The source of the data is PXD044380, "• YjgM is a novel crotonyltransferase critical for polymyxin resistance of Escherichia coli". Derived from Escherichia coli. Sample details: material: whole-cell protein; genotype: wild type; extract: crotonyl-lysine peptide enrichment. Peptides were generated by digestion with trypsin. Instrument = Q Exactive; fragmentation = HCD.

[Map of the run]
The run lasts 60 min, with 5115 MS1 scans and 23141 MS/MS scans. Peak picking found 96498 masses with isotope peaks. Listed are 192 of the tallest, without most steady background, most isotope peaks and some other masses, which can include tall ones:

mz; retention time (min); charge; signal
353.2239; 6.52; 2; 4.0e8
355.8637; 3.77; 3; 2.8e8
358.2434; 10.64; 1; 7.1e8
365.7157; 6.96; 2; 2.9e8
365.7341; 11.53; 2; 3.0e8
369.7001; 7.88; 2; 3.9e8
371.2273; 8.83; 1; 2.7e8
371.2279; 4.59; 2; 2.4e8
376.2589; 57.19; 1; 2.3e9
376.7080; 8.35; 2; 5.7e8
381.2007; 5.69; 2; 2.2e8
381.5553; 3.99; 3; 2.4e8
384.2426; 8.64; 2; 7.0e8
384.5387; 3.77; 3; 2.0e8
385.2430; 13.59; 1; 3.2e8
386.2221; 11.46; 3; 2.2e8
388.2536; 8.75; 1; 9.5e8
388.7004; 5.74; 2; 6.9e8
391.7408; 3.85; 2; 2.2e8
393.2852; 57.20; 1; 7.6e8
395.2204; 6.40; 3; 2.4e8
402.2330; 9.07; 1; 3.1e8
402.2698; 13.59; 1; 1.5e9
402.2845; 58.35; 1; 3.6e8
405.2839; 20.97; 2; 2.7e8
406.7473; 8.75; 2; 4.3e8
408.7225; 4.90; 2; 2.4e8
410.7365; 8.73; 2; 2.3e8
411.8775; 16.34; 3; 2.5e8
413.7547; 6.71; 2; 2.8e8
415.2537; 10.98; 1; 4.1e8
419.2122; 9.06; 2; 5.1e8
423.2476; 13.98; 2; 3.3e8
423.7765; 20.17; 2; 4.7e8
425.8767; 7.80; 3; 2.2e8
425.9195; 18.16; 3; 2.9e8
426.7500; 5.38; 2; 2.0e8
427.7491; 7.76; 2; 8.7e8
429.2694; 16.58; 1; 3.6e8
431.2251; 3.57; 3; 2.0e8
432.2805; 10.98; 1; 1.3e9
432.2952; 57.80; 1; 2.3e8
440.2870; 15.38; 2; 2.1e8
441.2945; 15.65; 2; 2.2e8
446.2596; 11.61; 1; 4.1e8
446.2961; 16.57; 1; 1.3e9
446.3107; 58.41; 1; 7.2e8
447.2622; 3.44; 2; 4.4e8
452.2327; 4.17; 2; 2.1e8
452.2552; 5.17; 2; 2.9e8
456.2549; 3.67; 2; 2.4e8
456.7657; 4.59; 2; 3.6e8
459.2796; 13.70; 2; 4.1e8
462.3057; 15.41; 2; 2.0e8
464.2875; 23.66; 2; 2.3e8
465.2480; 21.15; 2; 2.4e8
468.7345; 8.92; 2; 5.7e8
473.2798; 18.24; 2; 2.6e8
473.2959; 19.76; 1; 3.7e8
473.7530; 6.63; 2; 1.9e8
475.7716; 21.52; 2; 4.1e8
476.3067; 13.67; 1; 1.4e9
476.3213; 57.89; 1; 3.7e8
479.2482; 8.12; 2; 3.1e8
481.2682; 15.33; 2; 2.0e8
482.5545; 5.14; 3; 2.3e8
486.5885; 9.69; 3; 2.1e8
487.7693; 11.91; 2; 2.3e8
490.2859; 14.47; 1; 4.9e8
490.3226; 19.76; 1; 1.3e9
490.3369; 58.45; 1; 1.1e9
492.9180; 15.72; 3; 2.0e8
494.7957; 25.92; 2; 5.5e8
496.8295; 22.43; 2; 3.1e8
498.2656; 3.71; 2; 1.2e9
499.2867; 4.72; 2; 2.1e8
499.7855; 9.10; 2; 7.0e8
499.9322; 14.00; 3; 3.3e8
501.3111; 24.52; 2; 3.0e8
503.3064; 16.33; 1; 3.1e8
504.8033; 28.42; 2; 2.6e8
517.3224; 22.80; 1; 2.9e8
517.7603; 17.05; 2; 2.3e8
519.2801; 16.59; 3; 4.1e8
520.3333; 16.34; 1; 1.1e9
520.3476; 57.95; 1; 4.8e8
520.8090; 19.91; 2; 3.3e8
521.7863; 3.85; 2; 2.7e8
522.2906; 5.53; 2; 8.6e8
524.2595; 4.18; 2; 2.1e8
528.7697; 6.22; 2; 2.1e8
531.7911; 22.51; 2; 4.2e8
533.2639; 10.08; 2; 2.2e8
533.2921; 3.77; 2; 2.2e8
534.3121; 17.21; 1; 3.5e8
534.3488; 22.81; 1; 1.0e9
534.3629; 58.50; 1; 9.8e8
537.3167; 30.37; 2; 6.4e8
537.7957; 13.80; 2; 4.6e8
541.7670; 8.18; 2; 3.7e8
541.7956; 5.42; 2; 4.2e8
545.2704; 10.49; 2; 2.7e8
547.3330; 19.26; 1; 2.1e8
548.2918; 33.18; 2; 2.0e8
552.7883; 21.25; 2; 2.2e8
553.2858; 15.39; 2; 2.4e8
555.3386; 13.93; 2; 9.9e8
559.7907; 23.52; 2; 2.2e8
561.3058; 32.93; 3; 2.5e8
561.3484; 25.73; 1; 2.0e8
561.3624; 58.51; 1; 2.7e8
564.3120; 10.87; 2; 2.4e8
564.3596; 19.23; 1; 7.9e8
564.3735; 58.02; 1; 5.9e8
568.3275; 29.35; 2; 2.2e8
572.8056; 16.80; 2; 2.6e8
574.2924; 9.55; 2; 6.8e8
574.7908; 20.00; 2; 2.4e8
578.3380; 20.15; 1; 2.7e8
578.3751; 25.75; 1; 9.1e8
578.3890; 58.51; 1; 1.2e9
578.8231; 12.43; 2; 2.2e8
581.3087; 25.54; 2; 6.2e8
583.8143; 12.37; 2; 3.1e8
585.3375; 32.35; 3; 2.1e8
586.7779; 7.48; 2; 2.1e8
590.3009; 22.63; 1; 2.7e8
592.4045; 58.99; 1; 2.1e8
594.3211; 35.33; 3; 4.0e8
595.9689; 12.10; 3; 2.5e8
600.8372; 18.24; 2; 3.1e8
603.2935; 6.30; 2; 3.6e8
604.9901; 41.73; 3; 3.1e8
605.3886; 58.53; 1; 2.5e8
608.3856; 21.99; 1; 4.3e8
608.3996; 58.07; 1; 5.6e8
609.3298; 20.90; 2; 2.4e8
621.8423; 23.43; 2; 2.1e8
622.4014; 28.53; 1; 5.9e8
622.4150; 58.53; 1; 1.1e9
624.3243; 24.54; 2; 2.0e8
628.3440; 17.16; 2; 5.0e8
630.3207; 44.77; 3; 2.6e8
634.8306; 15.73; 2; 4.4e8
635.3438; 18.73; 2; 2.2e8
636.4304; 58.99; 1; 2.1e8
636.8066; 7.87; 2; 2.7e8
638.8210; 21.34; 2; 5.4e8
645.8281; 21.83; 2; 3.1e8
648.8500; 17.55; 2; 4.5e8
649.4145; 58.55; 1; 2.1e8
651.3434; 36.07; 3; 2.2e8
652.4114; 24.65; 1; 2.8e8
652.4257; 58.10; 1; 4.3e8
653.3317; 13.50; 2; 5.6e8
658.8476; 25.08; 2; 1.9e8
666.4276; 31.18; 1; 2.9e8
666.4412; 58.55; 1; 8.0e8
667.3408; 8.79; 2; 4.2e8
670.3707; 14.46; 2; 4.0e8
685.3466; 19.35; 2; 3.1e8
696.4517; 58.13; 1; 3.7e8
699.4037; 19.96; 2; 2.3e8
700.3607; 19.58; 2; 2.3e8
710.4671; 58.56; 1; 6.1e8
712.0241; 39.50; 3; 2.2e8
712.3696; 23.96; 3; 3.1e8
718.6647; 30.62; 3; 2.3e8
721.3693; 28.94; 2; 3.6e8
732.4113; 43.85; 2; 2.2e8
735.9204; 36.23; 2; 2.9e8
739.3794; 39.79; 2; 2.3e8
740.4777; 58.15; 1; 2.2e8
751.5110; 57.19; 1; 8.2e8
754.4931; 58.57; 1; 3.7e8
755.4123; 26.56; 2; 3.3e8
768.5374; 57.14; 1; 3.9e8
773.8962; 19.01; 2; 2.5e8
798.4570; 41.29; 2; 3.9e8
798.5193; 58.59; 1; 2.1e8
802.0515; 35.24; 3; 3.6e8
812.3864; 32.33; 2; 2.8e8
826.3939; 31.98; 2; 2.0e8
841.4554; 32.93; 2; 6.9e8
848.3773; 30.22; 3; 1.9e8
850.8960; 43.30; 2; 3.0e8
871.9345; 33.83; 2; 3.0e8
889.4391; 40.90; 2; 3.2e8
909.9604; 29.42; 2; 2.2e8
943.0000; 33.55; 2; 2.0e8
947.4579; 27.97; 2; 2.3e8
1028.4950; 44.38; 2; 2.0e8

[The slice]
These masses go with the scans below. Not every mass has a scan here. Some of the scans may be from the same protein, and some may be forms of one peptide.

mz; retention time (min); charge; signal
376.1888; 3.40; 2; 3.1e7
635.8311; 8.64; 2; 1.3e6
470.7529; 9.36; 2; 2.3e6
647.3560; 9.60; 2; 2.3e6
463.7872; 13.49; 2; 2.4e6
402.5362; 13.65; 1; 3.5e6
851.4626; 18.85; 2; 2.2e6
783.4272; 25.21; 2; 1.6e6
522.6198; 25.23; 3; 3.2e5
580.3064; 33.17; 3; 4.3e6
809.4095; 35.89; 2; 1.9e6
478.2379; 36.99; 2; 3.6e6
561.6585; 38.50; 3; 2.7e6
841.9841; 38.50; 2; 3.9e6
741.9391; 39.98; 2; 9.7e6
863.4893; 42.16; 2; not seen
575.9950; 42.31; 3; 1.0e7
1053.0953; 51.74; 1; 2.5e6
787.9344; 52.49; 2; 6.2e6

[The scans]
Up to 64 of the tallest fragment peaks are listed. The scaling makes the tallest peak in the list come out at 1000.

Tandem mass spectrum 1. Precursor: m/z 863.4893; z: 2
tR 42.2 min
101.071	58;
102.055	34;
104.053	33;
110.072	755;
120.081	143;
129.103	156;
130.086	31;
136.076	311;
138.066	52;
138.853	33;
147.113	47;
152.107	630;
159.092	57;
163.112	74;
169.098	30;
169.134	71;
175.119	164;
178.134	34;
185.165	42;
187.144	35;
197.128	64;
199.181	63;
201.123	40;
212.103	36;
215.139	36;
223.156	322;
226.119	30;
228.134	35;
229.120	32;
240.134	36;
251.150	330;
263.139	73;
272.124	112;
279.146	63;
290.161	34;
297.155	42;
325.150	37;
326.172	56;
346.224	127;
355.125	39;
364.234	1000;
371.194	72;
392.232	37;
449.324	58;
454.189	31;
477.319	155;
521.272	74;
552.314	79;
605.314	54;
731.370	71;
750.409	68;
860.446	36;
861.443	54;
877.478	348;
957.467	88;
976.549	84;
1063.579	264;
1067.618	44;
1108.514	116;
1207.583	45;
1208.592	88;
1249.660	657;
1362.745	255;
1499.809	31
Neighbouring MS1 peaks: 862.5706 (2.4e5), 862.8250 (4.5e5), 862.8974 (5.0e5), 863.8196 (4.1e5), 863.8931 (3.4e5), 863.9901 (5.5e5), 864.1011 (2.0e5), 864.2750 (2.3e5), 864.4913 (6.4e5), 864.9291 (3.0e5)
Candidates: {"LIHIWSVPVEYLTR": "99%"}
Ion assignments: 175.12 -> y1 +R, 552.31 -> y4 +YLT, 877.48 -> y7 +PVE, 976.55 -> y8 +V, 1063.58 -> y9 +S, 1249.66 -> y10 +W, 1362.75 -> y11 +I, 1499.81 -> y12 +H, 750.41 -> y12^2+, 364.23 -> b3 +LIH, 477.32 -> b4 +I, 860.45 -> y7-NH3, 346.22 -> b3-H2O, 199.18 -> a2, 449.32 -> a4, 169.13 -> int(VP-CO), 187.14 -> int(LT-CO), 197.13 -> int(VP), 201.12 -> int(VE-CO), 215.14 -> int(LT), 223.16 -> int(IH-CO), 229.12 -> int(VE), 251.15 -> int(IH), 326.17 -> int(PVE), 102.06 -> imm E, 110.07 -> imm H, 136.08 -> imm Y, 159.09 -> imm W

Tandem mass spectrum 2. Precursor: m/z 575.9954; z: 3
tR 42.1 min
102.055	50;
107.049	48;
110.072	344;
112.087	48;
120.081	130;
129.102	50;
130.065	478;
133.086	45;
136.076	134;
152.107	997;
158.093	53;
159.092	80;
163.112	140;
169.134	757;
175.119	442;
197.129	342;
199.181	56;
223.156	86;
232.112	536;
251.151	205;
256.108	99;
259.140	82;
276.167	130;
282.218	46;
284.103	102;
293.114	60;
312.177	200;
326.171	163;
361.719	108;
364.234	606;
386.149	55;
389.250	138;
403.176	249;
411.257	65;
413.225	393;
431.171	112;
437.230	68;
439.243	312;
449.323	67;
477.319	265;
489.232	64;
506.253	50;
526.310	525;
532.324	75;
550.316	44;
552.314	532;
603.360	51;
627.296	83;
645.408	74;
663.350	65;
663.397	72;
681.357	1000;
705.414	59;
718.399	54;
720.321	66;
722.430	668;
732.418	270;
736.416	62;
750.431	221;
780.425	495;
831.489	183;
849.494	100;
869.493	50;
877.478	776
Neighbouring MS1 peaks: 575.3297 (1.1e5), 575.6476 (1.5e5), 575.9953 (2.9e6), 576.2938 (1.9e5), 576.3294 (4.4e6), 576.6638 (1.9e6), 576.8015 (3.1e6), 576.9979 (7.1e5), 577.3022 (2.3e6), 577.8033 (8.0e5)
The same neutral mass as scan 1, in a different charge state and at about the same time. Shared peaks include that scan's b3, b4, y1, y4 and y7.
Candidates: {"LIHIWSVPVEYLTR": "99%"}
Ion assignments: 175.12 -> y1 +R, 276.17 -> y2 +T, 389.25 -> y3 +L, 552.31 -> y4 +Y, 681.36 -> y5 +E, 780.43 -> y6 +V, 877.48 -> y7 +P, 439.24 -> y7^2+, 364.23 -> b3 +LIH, 477.32 -> b4 +I, 663.40 -> b5 +W, 750.43 -> b6 +S, 849.49 -> b7 +V, 158.09 -> y1-NH3, 259.14 -> y2-NH3, 663.35 -> y5-H2O, 732.42 -> b6-H2O, 831.49 -> b7-H2O, 199.18 -> a2, 449.32 -> a4, 722.43 -> a6, 169.13 -> int(VP-CO), 197.13 -> int(VP), 223.16 -> int(IH-CO), 251.15 -> int(IH), 293.11 -> int(EY), 326.17 -> int(PVE), 437.23 -> int(HIW), 489.23 -> int(PVEY), 550.32 -> int(IHIW), 102.06 -> imm E, 110.07 -> imm H, 112.09 -> imm R-NH3, 136.08 -> imm Y, 159.09 -> imm W

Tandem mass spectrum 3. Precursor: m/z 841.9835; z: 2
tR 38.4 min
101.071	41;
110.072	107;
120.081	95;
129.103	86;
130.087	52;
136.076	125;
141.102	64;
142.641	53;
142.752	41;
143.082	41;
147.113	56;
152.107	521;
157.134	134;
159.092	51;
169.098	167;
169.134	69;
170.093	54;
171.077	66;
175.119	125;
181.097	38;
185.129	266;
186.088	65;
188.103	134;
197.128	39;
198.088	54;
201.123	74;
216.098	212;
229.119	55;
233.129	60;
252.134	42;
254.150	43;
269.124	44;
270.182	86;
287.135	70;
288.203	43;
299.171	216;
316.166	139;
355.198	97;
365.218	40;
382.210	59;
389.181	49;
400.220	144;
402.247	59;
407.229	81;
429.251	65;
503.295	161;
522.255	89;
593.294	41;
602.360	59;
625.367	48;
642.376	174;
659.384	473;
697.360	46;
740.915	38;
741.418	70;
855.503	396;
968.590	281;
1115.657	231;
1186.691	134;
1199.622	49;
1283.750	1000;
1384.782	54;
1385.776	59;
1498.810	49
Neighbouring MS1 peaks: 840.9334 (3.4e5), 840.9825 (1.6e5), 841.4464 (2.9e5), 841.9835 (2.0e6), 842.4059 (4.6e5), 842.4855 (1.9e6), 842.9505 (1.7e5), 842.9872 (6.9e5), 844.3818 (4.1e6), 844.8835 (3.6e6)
Candidates: {"IANTPAFIK[+68.0262]GVTNLR": "99%"}
Ion assignments: 175.12 -> y1 +R, 288.20 -> y2 +L, 402.25 -> y3 +N, 503.30 -> y4 +T, 602.36 -> y5 +V, 659.38 -> y6 +G, 855.50 -> y7 +K[+68.0262], 968.59 -> y8 +I, 1115.66 -> y9 +F, 1186.69 -> y10 +A, 1283.75 -> y11 +P, 642.38 -> y11^2+, 1384.78 -> y12 +T, 185.13 -> b2 +IA, 299.17 -> b3 +N, 400.22 -> b4 +T, 740.92 -> y13-H2O^2+, 741.42 -> y13-NH3^2+, 382.21 -> b4-H2O, 697.36 -> b7-H2O, 157.13 -> a2, 141.10 -> int(PA-CO), 169.10 -> int(PA), 186.09 -> int(AN), 188.10 -> int(NT-CO), 198.09 -> int(NT-H2O), 201.12 -> int(VT), 216.10 -> int(NT), 254.15 -> int(K[+68.0262]G), 269.12 -> int(ANT-H2O), 287.14 -> int(ANT), 316.17 -> int(PAF), 429.25 -> int(PAFI), 625.37 -> int(PAFIK[+68.0262]), 120.08 -> imm F, 1385.78 -> y12 isotope

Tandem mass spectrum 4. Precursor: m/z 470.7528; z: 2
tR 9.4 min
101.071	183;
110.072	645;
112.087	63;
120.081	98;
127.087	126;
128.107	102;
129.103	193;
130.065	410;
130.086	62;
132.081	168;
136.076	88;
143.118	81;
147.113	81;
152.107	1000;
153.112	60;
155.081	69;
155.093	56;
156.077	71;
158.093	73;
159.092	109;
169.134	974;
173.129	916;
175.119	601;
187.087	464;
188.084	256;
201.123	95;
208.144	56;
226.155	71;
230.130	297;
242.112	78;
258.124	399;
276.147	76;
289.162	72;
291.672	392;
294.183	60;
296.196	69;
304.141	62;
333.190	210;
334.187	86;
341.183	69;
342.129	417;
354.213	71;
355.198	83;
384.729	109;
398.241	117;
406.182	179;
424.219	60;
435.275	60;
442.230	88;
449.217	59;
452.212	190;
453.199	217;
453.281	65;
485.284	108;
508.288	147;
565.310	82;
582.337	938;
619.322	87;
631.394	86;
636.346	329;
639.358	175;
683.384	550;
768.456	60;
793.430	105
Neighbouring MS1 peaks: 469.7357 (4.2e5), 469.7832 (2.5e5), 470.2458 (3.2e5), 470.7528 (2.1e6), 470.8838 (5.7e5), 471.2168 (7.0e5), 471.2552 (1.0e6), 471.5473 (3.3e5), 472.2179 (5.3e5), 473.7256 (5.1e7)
Candidates: {"AWTPK[+68.0262]NR": "99%"}
Ion assignments: 175.12 -> y1 +R, 289.16 -> y2 +N, 485.28 -> y3 +K[+68.0262], 582.34 -> y4 +P, 291.67 -> y4^2+, 683.38 -> y5 +T, 258.12 -> b2 +AW, 158.09 -> y1-NH3, 565.31 -> y4-NH3, 333.19 -> y5-H2O^2+, 230.13 -> a2, 112.09 -> imm R-NH3, 159.09 -> imm W

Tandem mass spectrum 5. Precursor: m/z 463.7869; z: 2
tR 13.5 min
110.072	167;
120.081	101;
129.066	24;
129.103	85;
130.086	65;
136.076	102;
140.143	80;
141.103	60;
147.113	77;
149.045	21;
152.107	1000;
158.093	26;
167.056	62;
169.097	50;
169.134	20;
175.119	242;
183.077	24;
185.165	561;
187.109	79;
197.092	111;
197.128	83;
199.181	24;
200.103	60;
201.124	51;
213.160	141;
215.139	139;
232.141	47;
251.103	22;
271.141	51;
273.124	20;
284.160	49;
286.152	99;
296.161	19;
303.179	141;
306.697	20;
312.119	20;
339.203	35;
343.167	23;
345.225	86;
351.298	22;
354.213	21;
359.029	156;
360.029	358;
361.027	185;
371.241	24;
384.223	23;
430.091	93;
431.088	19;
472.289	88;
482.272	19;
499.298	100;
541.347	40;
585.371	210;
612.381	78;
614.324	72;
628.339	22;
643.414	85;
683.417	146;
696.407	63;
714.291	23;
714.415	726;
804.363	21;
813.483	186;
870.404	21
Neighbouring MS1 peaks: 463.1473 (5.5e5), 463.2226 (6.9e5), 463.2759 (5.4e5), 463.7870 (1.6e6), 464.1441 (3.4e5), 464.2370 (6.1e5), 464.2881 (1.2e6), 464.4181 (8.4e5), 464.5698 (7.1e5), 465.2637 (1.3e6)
Candidates: {"IVELTK[+68.0262]R": "99%"}
Ion assignments: 175.12 -> y1 +R, 371.24 -> y2 +K[+68.0262], 472.29 -> y3 +T, 585.37 -> y4 +L, 714.42 -> y5 +E, 813.48 -> y6 +V, 213.16 -> b2 +IV, 158.09 -> y1-NH3, 354.21 -> y2-NH3, 696.41 -> y5-H2O, 185.17 -> a2

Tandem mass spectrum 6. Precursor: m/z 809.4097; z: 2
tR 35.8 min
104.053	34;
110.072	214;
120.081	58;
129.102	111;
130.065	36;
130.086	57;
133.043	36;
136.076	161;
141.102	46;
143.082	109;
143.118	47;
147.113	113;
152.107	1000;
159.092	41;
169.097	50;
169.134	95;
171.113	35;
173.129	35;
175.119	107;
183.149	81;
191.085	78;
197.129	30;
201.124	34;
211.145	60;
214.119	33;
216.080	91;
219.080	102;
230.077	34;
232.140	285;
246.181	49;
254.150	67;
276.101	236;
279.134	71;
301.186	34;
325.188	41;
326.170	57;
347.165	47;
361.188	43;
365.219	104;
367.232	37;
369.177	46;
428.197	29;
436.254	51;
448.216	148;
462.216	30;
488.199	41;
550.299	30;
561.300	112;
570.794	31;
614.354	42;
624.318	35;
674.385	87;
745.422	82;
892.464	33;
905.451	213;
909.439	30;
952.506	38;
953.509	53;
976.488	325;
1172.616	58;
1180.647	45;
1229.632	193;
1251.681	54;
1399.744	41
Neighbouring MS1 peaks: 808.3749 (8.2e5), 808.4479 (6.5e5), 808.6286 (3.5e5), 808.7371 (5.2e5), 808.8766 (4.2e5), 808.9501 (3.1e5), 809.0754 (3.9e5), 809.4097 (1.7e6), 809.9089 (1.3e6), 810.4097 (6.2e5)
Candidates: {"SMGLGK[+68.0262]AC[+57.0215]ALITDGR": "99%"}
Ion assignments: 175.12 -> y1 +R, 232.14 -> y2 +G, 347.17 -> y3 +D, 448.22 -> y4 +T, 561.30 -> y5 +I, 674.39 -> y6 +L, 745.42 -> y7 +A, 905.45 -> y8 +C[+57.0215], 976.49 -> y9 +A, 1172.62 -> y10 +K[+68.0262], 1229.63 -> y11 +G, 1399.74 -> y13 +GL, 219.08 -> b2 +SM, 276.10 -> b3 +G, 428.20 -> b5-H2O, 624.32 -> b6-H2O, 191.09 -> a2, 325.19 -> int(GK[+68.0262]A), 367.23 -> int(LGK[+68.0262]), 104.05 -> imm M, 133.04 -> imm C(cam)

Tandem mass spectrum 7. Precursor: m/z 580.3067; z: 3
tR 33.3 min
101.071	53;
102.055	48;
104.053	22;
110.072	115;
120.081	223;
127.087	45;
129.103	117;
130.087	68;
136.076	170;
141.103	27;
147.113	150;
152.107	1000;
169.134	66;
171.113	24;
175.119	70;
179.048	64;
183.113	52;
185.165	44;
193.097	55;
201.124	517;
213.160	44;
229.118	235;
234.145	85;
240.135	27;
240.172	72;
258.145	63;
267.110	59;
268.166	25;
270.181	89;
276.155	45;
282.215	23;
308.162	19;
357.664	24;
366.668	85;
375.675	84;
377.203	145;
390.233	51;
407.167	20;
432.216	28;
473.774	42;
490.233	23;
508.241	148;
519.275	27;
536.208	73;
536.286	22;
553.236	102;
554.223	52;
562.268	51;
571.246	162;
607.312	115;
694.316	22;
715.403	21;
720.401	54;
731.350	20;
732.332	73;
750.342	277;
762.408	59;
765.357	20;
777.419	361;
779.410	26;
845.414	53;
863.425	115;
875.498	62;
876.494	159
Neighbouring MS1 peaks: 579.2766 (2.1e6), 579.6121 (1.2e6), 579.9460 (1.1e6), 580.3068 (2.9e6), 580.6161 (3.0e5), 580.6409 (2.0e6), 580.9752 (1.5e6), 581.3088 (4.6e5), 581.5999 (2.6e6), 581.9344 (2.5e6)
Candidates: {"EHGTEK[+68.0262]LVGLVMTEK": "99%"}
Ion assignments: 147.11 -> y1 +K, 276.16 -> y2 +E, 377.20 -> y3 +T, 508.24 -> y4 +M, 607.31 -> y5 +V, 720.40 -> y6 +L, 777.42 -> y7 +G, 876.49 -> y8 +V, 267.11 -> b2 +EH, 554.22 -> b5 +GTE, 750.34 -> b6 +K[+68.0262], 375.68 -> b6^2+, 863.43 -> b7 +L, 432.22 -> b7^2+, 129.10 -> y1-H2O, 130.09 -> y1-NH3, 258.15 -> y2-H2O, 490.23 -> y4-H2O, 407.17 -> b4-H2O, 536.21 -> b5-H2O, 732.33 -> b6-H2O, 366.67 -> b6-H2O^2+, 845.41 -> b7-H2O, 102.06 -> a1, 270.18 -> int(LVG), 104.05 -> imm M, 110.07 -> imm H

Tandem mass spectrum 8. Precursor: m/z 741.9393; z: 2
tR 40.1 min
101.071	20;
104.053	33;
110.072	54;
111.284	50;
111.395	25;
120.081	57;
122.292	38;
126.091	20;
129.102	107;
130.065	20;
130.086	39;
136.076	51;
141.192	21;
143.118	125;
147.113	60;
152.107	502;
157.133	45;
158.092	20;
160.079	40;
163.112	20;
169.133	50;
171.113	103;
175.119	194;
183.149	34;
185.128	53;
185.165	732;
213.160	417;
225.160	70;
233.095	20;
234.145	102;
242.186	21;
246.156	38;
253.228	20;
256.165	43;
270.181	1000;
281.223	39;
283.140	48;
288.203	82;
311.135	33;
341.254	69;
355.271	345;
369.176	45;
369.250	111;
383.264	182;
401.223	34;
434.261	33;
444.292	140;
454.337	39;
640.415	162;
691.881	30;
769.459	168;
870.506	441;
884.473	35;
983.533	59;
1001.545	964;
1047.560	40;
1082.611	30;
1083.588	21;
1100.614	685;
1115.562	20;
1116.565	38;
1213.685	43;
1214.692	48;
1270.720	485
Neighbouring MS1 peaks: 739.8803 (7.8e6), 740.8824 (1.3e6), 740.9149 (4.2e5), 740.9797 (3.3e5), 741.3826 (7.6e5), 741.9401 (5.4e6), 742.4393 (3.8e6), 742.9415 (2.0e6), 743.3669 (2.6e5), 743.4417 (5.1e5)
Candidates: {"LVGLVMTEK[+68.0262]GVLR": "99%"}
Ion assignments: 175.12 -> y1 +R, 288.20 -> y2 +L, 444.29 -> y4 +GV, 640.42 -> y5 +K[+68.0262], 769.46 -> y6 +E, 870.51 -> y7 +T, 1001.55 -> y8 +M, 1100.61 -> y9 +V, 1270.72 -> y11 +GL, 213.16 -> b2 +LV, 270.18 -> b3 +G, 383.26 -> b4 +L, 158.09 -> y1-NH3, 983.53 -> y8-H2O, 1082.61 -> y9-H2O, 1083.59 -> y9-NH3, 185.17 -> a2, 242.19 -> a3, 355.27 -> a4, 143.12 -> int(GL-CO), 171.11 -> int(GL), 233.10 -> int(MT), 369.25 -> int(VGLV), 401.22 -> int(GLVM), 104.05 -> imm M

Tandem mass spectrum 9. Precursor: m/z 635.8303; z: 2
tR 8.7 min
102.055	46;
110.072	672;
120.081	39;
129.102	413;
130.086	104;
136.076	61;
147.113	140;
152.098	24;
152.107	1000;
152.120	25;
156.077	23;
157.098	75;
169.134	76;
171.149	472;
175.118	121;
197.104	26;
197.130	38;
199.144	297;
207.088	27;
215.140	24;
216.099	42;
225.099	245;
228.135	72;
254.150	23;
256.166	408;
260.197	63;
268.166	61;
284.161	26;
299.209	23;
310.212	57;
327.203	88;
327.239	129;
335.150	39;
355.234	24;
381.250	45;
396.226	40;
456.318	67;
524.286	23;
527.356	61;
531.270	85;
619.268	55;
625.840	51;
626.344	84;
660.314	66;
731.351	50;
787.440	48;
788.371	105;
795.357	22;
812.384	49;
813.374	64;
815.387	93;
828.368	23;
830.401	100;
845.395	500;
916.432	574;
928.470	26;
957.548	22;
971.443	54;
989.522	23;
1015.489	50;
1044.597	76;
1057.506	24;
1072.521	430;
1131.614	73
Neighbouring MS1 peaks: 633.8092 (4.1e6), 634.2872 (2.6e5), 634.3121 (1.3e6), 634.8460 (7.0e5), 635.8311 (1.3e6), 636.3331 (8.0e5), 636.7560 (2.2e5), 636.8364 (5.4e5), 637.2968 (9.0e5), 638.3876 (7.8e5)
Candidates: {"VVGVAGGAEK[+68.0262]C[+57.0215]R": "99%"}
Ion assignments: 175.12 -> y1 +R, 335.15 -> y2 +C[+57.0215], 531.27 -> y3 +K[+68.0262], 660.31 -> y4 +E, 731.35 -> y5 +A, 788.37 -> y6 +G, 845.40 -> y7 +G, 916.43 -> y8 +A, 1072.52 -> y10 +GV, 199.14 -> b2 +VV, 256.17 -> b3 +G, 355.23 -> b4 +V, 828.37 -> y7-NH3, 171.15 -> a2, 327.24 -> a4, 129.10 -> int(VG-CO), 157.10 -> int(VG), 228.14 -> int(GVA), 327.20 -> int(VGVA), 102.06 -> imm E

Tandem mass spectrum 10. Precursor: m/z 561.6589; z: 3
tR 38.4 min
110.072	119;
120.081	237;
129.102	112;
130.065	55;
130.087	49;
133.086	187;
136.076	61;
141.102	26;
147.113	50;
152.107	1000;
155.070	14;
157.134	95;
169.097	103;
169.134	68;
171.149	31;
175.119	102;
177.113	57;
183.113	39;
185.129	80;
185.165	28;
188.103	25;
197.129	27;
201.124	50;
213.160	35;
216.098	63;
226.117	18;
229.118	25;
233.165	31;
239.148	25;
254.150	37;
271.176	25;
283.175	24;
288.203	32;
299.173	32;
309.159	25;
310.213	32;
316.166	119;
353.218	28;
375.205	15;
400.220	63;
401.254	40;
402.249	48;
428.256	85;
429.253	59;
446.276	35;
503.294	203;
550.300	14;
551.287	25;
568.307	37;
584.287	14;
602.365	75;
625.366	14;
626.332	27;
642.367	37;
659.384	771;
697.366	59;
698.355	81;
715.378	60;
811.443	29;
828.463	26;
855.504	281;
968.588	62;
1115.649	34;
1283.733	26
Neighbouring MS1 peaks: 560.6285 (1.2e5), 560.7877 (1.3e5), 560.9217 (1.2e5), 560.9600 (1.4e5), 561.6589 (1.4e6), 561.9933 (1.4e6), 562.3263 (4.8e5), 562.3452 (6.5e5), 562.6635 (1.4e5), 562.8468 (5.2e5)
Same neutral mass as scan 3, at another charge and at about the same time. The peaks in common include that scan's y2, y3, y4, y5, y6, y7, y8 and y9.
Candidates: {"IANTPAFIK[+68.0262]GVTNLR": "99%"}
Ion assignments: 175.12 -> y1 +R, 288.20 -> y2 +L, 402.25 -> y3 +N, 503.29 -> y4 +T, 602.37 -> y5 +V, 659.38 -> y6 +G, 855.50 -> y7 +K[+68.0262], 428.26 -> y7^2+, 968.59 -> y8 +I, 1115.65 -> y9 +F, 185.13 -> b2 +IA, 299.17 -> b3 +N, 400.22 -> b4 +T, 568.31 -> b6 +PA, 715.38 -> b7 +F, 828.46 -> b8 +I, 550.30 -> b6-H2O, 551.29 -> b6-NH3, 697.37 -> b7-H2O, 698.36 -> b7-NH3, 811.44 -> b8-NH3, 157.13 -> a2, 271.18 -> a3, 141.10 -> int(PA-CO), 169.10 -> int(PA), 183.11 -> int(VT-H2O), 188.10 -> int(NT-CO), 201.12 -> int(VT), 216.10 -> int(NT), 254.15 -> int(K[+68.0262]G), 310.21 -> int(IK[+68.0262]), 316.17 -> int(PAF), 353.22 -> int(K[+68.0262]GV), 429.25 -> int(PAFI), 120.08 -> imm F

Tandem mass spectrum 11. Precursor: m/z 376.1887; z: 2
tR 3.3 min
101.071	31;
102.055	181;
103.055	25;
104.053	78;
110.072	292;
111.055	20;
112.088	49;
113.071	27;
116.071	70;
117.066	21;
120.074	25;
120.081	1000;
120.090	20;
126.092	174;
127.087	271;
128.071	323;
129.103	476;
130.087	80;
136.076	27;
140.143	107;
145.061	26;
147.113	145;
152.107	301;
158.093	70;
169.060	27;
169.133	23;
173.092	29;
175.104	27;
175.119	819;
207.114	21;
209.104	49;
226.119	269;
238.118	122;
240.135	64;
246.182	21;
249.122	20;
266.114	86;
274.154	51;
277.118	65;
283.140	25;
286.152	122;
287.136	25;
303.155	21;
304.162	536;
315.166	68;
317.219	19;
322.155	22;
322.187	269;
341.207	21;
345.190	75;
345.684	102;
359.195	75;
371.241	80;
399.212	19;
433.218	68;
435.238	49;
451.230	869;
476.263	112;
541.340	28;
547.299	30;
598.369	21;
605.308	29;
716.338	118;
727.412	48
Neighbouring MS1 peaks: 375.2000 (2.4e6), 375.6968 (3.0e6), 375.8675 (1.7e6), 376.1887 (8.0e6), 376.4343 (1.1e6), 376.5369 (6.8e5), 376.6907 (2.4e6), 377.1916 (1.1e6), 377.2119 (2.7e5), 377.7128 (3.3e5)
Candidates: no peptide assigned

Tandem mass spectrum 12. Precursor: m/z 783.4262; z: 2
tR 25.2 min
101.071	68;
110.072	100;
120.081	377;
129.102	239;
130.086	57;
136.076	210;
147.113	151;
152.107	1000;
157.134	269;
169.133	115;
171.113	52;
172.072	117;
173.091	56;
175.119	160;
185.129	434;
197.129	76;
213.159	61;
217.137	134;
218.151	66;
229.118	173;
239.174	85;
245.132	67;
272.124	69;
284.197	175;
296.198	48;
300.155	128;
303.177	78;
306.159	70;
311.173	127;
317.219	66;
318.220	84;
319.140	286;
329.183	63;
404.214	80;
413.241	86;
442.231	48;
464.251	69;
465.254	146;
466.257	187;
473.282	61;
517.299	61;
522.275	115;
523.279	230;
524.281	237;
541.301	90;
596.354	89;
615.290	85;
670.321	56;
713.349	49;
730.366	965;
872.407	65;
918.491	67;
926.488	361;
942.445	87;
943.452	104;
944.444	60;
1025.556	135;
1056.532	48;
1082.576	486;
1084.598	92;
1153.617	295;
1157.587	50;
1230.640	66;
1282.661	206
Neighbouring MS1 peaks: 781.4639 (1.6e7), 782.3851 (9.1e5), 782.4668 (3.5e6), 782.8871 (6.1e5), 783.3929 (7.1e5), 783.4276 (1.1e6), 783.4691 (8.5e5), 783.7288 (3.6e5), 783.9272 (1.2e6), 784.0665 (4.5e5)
Candidates: {"ALVEAGVK[+68.0262]PC[+57.0215]GLGAR": "99%"}
Ion assignments: 175.12 -> y1 +R, 303.18 -> y3 +GA, 473.28 -> y5 +GL, 730.37 -> y7 +PC[+57.0215], 926.49 -> y8 +K[+68.0262], 1025.56 -> y9 +V, 1082.58 -> y10 +G, 1153.62 -> y11 +A, 1282.66 -> y12 +E, 185.13 -> b2 +AL, 284.20 -> b3 +V, 413.24 -> b4 +E, 541.30 -> b6 +AG, 157.13 -> a2, 171.11 -> int(GL), 213.16 -> int(LV), 229.12 -> int(VE), 296.20 -> int(VK[+68.0262]), 300.16 -> int(VEA)
Another precursor seems to contribute: NGFIQSLKDDPSQSTNVLGEAK, 3+, precursor 783.40. Ions: 147.11 -> y1, 172.07 -> b2, 218.15 -> y2, 319.14 -> b3, 404.21 -> y4, 517.30 -> y5, 918.49 -> y9, 1230.64 -> y12

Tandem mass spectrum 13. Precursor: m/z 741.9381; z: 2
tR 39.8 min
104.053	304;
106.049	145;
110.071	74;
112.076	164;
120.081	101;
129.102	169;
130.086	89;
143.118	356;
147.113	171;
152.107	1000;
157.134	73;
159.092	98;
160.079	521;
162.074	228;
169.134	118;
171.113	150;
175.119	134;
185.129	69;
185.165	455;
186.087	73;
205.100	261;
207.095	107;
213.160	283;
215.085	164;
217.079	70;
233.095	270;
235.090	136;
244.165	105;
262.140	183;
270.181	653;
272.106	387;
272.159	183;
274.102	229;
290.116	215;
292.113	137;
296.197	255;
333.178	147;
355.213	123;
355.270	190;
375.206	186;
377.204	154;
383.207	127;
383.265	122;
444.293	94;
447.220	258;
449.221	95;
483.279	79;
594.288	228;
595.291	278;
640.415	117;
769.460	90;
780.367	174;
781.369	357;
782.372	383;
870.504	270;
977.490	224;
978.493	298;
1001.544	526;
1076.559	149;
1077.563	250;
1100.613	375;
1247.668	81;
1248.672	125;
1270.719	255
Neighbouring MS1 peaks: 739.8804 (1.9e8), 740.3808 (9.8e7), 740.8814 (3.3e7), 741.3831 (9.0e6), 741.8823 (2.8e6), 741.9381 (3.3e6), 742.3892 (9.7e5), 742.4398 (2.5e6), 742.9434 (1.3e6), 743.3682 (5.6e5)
The same precursor as scan 8 and at about the same time. Recurring here: that scan's y1, y4, y5, y6, y7, y8, y9 and y11.
Candidates: {"LVGLVMTEK[+68.0262]GVLR": "99%"}
Ion assignments: 175.12 -> y1 +R, 444.29 -> y4 +GVL, 640.42 -> y5 +K[+68.0262], 769.46 -> y6 +E, 870.50 -> y7 +T, 1001.54 -> y8 +M, 1100.61 -> y9 +V, 1270.72 -> y11 +GL, 213.16 -> b2 +LV, 270.18 -> b3 +G, 383.27 -> b4 +L, 185.17 -> a2, 355.27 -> a4, 104.05 -> imm M

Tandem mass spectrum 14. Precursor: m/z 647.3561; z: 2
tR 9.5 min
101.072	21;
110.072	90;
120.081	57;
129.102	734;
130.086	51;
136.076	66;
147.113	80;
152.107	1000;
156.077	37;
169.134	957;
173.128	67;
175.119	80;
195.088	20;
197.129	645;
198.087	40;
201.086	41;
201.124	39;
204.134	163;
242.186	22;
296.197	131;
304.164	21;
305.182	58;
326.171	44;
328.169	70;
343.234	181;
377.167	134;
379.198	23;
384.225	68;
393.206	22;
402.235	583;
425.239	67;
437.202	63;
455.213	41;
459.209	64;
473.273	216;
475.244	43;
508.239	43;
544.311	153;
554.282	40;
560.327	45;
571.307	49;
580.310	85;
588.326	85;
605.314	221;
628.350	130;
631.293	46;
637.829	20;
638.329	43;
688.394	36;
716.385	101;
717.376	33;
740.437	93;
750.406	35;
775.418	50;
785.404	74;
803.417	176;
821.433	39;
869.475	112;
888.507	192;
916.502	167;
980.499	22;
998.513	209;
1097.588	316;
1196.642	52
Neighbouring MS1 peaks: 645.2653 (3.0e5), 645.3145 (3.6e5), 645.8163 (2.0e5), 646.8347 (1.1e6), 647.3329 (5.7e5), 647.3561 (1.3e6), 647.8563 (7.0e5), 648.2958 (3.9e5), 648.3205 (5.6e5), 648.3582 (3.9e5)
Candidates: {"PVVEEK[+68.0262]AAPTGK": "90%"}
Ion assignments: 147.11 -> y1 +K, 204.13 -> y2 +G, 305.18 -> y3 +T, 402.24 -> y4 +P, 473.27 -> y5 +A, 544.31 -> y6 +A, 740.44 -> y7 +K[+68.0262], 869.48 -> y8 +E, 998.51 -> y9 +E, 1097.59 -> y10 +V, 1196.64 -> y11 +V, 197.13 -> b2 +PV, 296.20 -> b3 +V, 425.24 -> b4 +E, 554.28 -> b5 +E, 750.41 -> b6 +K[+68.0262], 821.43 -> b7 +A, 129.10 -> y1-H2O, 130.09 -> y1-NH3, 384.23 -> y4-H2O, 980.50 -> y9-H2O, 169.13 -> a2, 326.17 -> int(EK[+68.0262]), 437.20 -> int(EEK[+68.0262]-H2O), 455.21 -> int(EEK[+68.0262])

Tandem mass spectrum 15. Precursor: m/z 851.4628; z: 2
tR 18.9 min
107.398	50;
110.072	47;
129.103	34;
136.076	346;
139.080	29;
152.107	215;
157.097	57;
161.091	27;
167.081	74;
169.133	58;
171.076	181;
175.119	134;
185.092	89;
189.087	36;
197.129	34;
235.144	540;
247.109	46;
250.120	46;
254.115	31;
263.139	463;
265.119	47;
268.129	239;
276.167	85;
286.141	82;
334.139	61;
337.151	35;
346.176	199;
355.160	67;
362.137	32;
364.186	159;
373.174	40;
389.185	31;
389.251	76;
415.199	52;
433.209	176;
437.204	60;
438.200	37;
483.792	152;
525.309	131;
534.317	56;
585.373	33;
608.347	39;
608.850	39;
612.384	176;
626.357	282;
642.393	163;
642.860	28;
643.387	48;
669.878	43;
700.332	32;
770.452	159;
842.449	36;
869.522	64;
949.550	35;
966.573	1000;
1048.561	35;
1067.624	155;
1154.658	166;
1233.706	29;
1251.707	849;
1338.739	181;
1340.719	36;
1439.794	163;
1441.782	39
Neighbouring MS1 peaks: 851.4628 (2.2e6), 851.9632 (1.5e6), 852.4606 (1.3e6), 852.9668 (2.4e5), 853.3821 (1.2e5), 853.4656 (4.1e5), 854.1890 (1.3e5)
Candidates: {"VYTSPSTPVQGK[+68.0262]ITR": "99%"}
Ion assignments: 175.12 -> y1 +R, 276.17 -> y2 +T, 389.25 -> y3 +I, 585.37 -> y4 +K[+68.0262], 642.39 -> y5 +G, 770.45 -> y6 +Q, 869.52 -> y7 +V, 966.57 -> y8 +P, 483.79 -> y8^2+, 1067.62 -> y9 +T, 534.32 -> y9^2+, 1154.66 -> y10 +S, 1251.71 -> y11 +P, 626.36 -> y11^2+, 1338.74 -> y12 +S, 669.88 -> y12^2+, 1439.79 -> y13 +T, 263.14 -> b2 +VY, 364.19 -> b3 +T, 949.55 -> y8-NH3, 525.31 -> y9-H2O^2+, 1233.71 -> y11-H2O, 346.18 -> b3-H2O, 433.21 -> b4-H2O, 235.14 -> a2, 157.10 -> int(SP-CO), 161.09 -> int(TS-CO), 167.08 -> int(SP-H2O), 169.13 -> int(PV-CO), 171.08 -> int(TS-H2O), 185.09 -> int(SP), 189.09 -> int(TS), 197.13 -> int(PV), 247.11 -> int(YT-H2O), 265.12 -> int(YT), 268.13 -> int(TSP-H2O), 286.14 -> int(TSP), 373.17 -> int(TSPS), 136.08 -> imm Y

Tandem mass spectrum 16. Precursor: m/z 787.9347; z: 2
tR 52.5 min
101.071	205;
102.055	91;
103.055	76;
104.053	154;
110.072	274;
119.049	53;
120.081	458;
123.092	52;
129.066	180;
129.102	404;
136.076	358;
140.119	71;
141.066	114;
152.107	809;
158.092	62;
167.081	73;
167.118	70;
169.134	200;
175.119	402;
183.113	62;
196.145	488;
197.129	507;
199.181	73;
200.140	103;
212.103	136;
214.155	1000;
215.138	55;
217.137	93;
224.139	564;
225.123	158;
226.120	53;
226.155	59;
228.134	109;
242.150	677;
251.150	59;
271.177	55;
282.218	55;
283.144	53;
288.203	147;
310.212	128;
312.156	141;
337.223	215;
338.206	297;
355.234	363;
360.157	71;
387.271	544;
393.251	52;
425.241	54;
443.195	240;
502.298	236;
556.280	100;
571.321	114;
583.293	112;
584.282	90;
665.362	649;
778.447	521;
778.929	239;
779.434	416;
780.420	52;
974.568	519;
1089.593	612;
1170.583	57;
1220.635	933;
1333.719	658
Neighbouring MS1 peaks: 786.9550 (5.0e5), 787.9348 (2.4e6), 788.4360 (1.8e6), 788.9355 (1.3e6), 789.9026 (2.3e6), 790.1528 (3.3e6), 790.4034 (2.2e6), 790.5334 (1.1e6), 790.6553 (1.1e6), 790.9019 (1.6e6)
Candidates: none found

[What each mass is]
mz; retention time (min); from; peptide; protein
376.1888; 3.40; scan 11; unlabelled; -
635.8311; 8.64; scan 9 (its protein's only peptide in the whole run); VVGVAGGAEK[+68.0262]C[+57.0215]R; curA (rests on one peptide)
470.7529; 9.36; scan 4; AWTPK[+68.0262]NR; ilvD
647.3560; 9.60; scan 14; PVVEEK[+68.0262]AAPTGK; dedD
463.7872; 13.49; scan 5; IVELTK[+68.0262]R; ilvD
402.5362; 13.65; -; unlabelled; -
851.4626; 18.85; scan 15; VYTSPSTPVQGK[+68.0262]ITR; dedD
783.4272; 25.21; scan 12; ALVEAGVK[+68.0262]PC[+57.0215]GLGAR; gcvT
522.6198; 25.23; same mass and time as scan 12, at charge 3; ALVEAGVK[+68.0262]PC[+57.0215]GLGAR; gcvT
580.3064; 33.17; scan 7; EHGTEK[+68.0262]LVGLVMTEK; gcvT
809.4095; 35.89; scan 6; SMGLGK[+68.0262]AC[+57.0215]ALITDGR; ilvD
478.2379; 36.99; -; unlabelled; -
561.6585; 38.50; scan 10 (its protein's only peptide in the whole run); IANTPAFIK[+68.0262]GVTNLR; cheW (rests on one peptide)
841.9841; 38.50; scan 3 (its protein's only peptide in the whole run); IANTPAFIK[+68.0262]GVTNLR; cheW (rests on one peptide)
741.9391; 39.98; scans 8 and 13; LVGLVMTEK[+68.0262]GVLR; gcvT
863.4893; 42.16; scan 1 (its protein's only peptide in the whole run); LIHIWSVPVEYLTR; narI (rests on one peptide)
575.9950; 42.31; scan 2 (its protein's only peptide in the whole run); LIHIWSVPVEYLTR; narI (rests on one peptide)
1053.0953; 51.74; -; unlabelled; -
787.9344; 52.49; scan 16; unlabelled; -

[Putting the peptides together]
- Scans 4, 5 and 6: 3 peptides of Dihydroxy-acid dehydratase (ilvD, Q8XAV1). These scans cover residues 239-245, 501-515 and 579-585 of its 616 residues.
- Scans 7, 8, 12 and 13: 3 peptides of Aminomethyltransferase (gcvT, P27248). These scans cover residues 210-224 and 275-293 of its 364 residues.
- Scans 14 and 15: 2 peptides of Cell division protein DedD (dedD, P09549). These scans cover residues 131-142 and 171-185 of its 220 residues.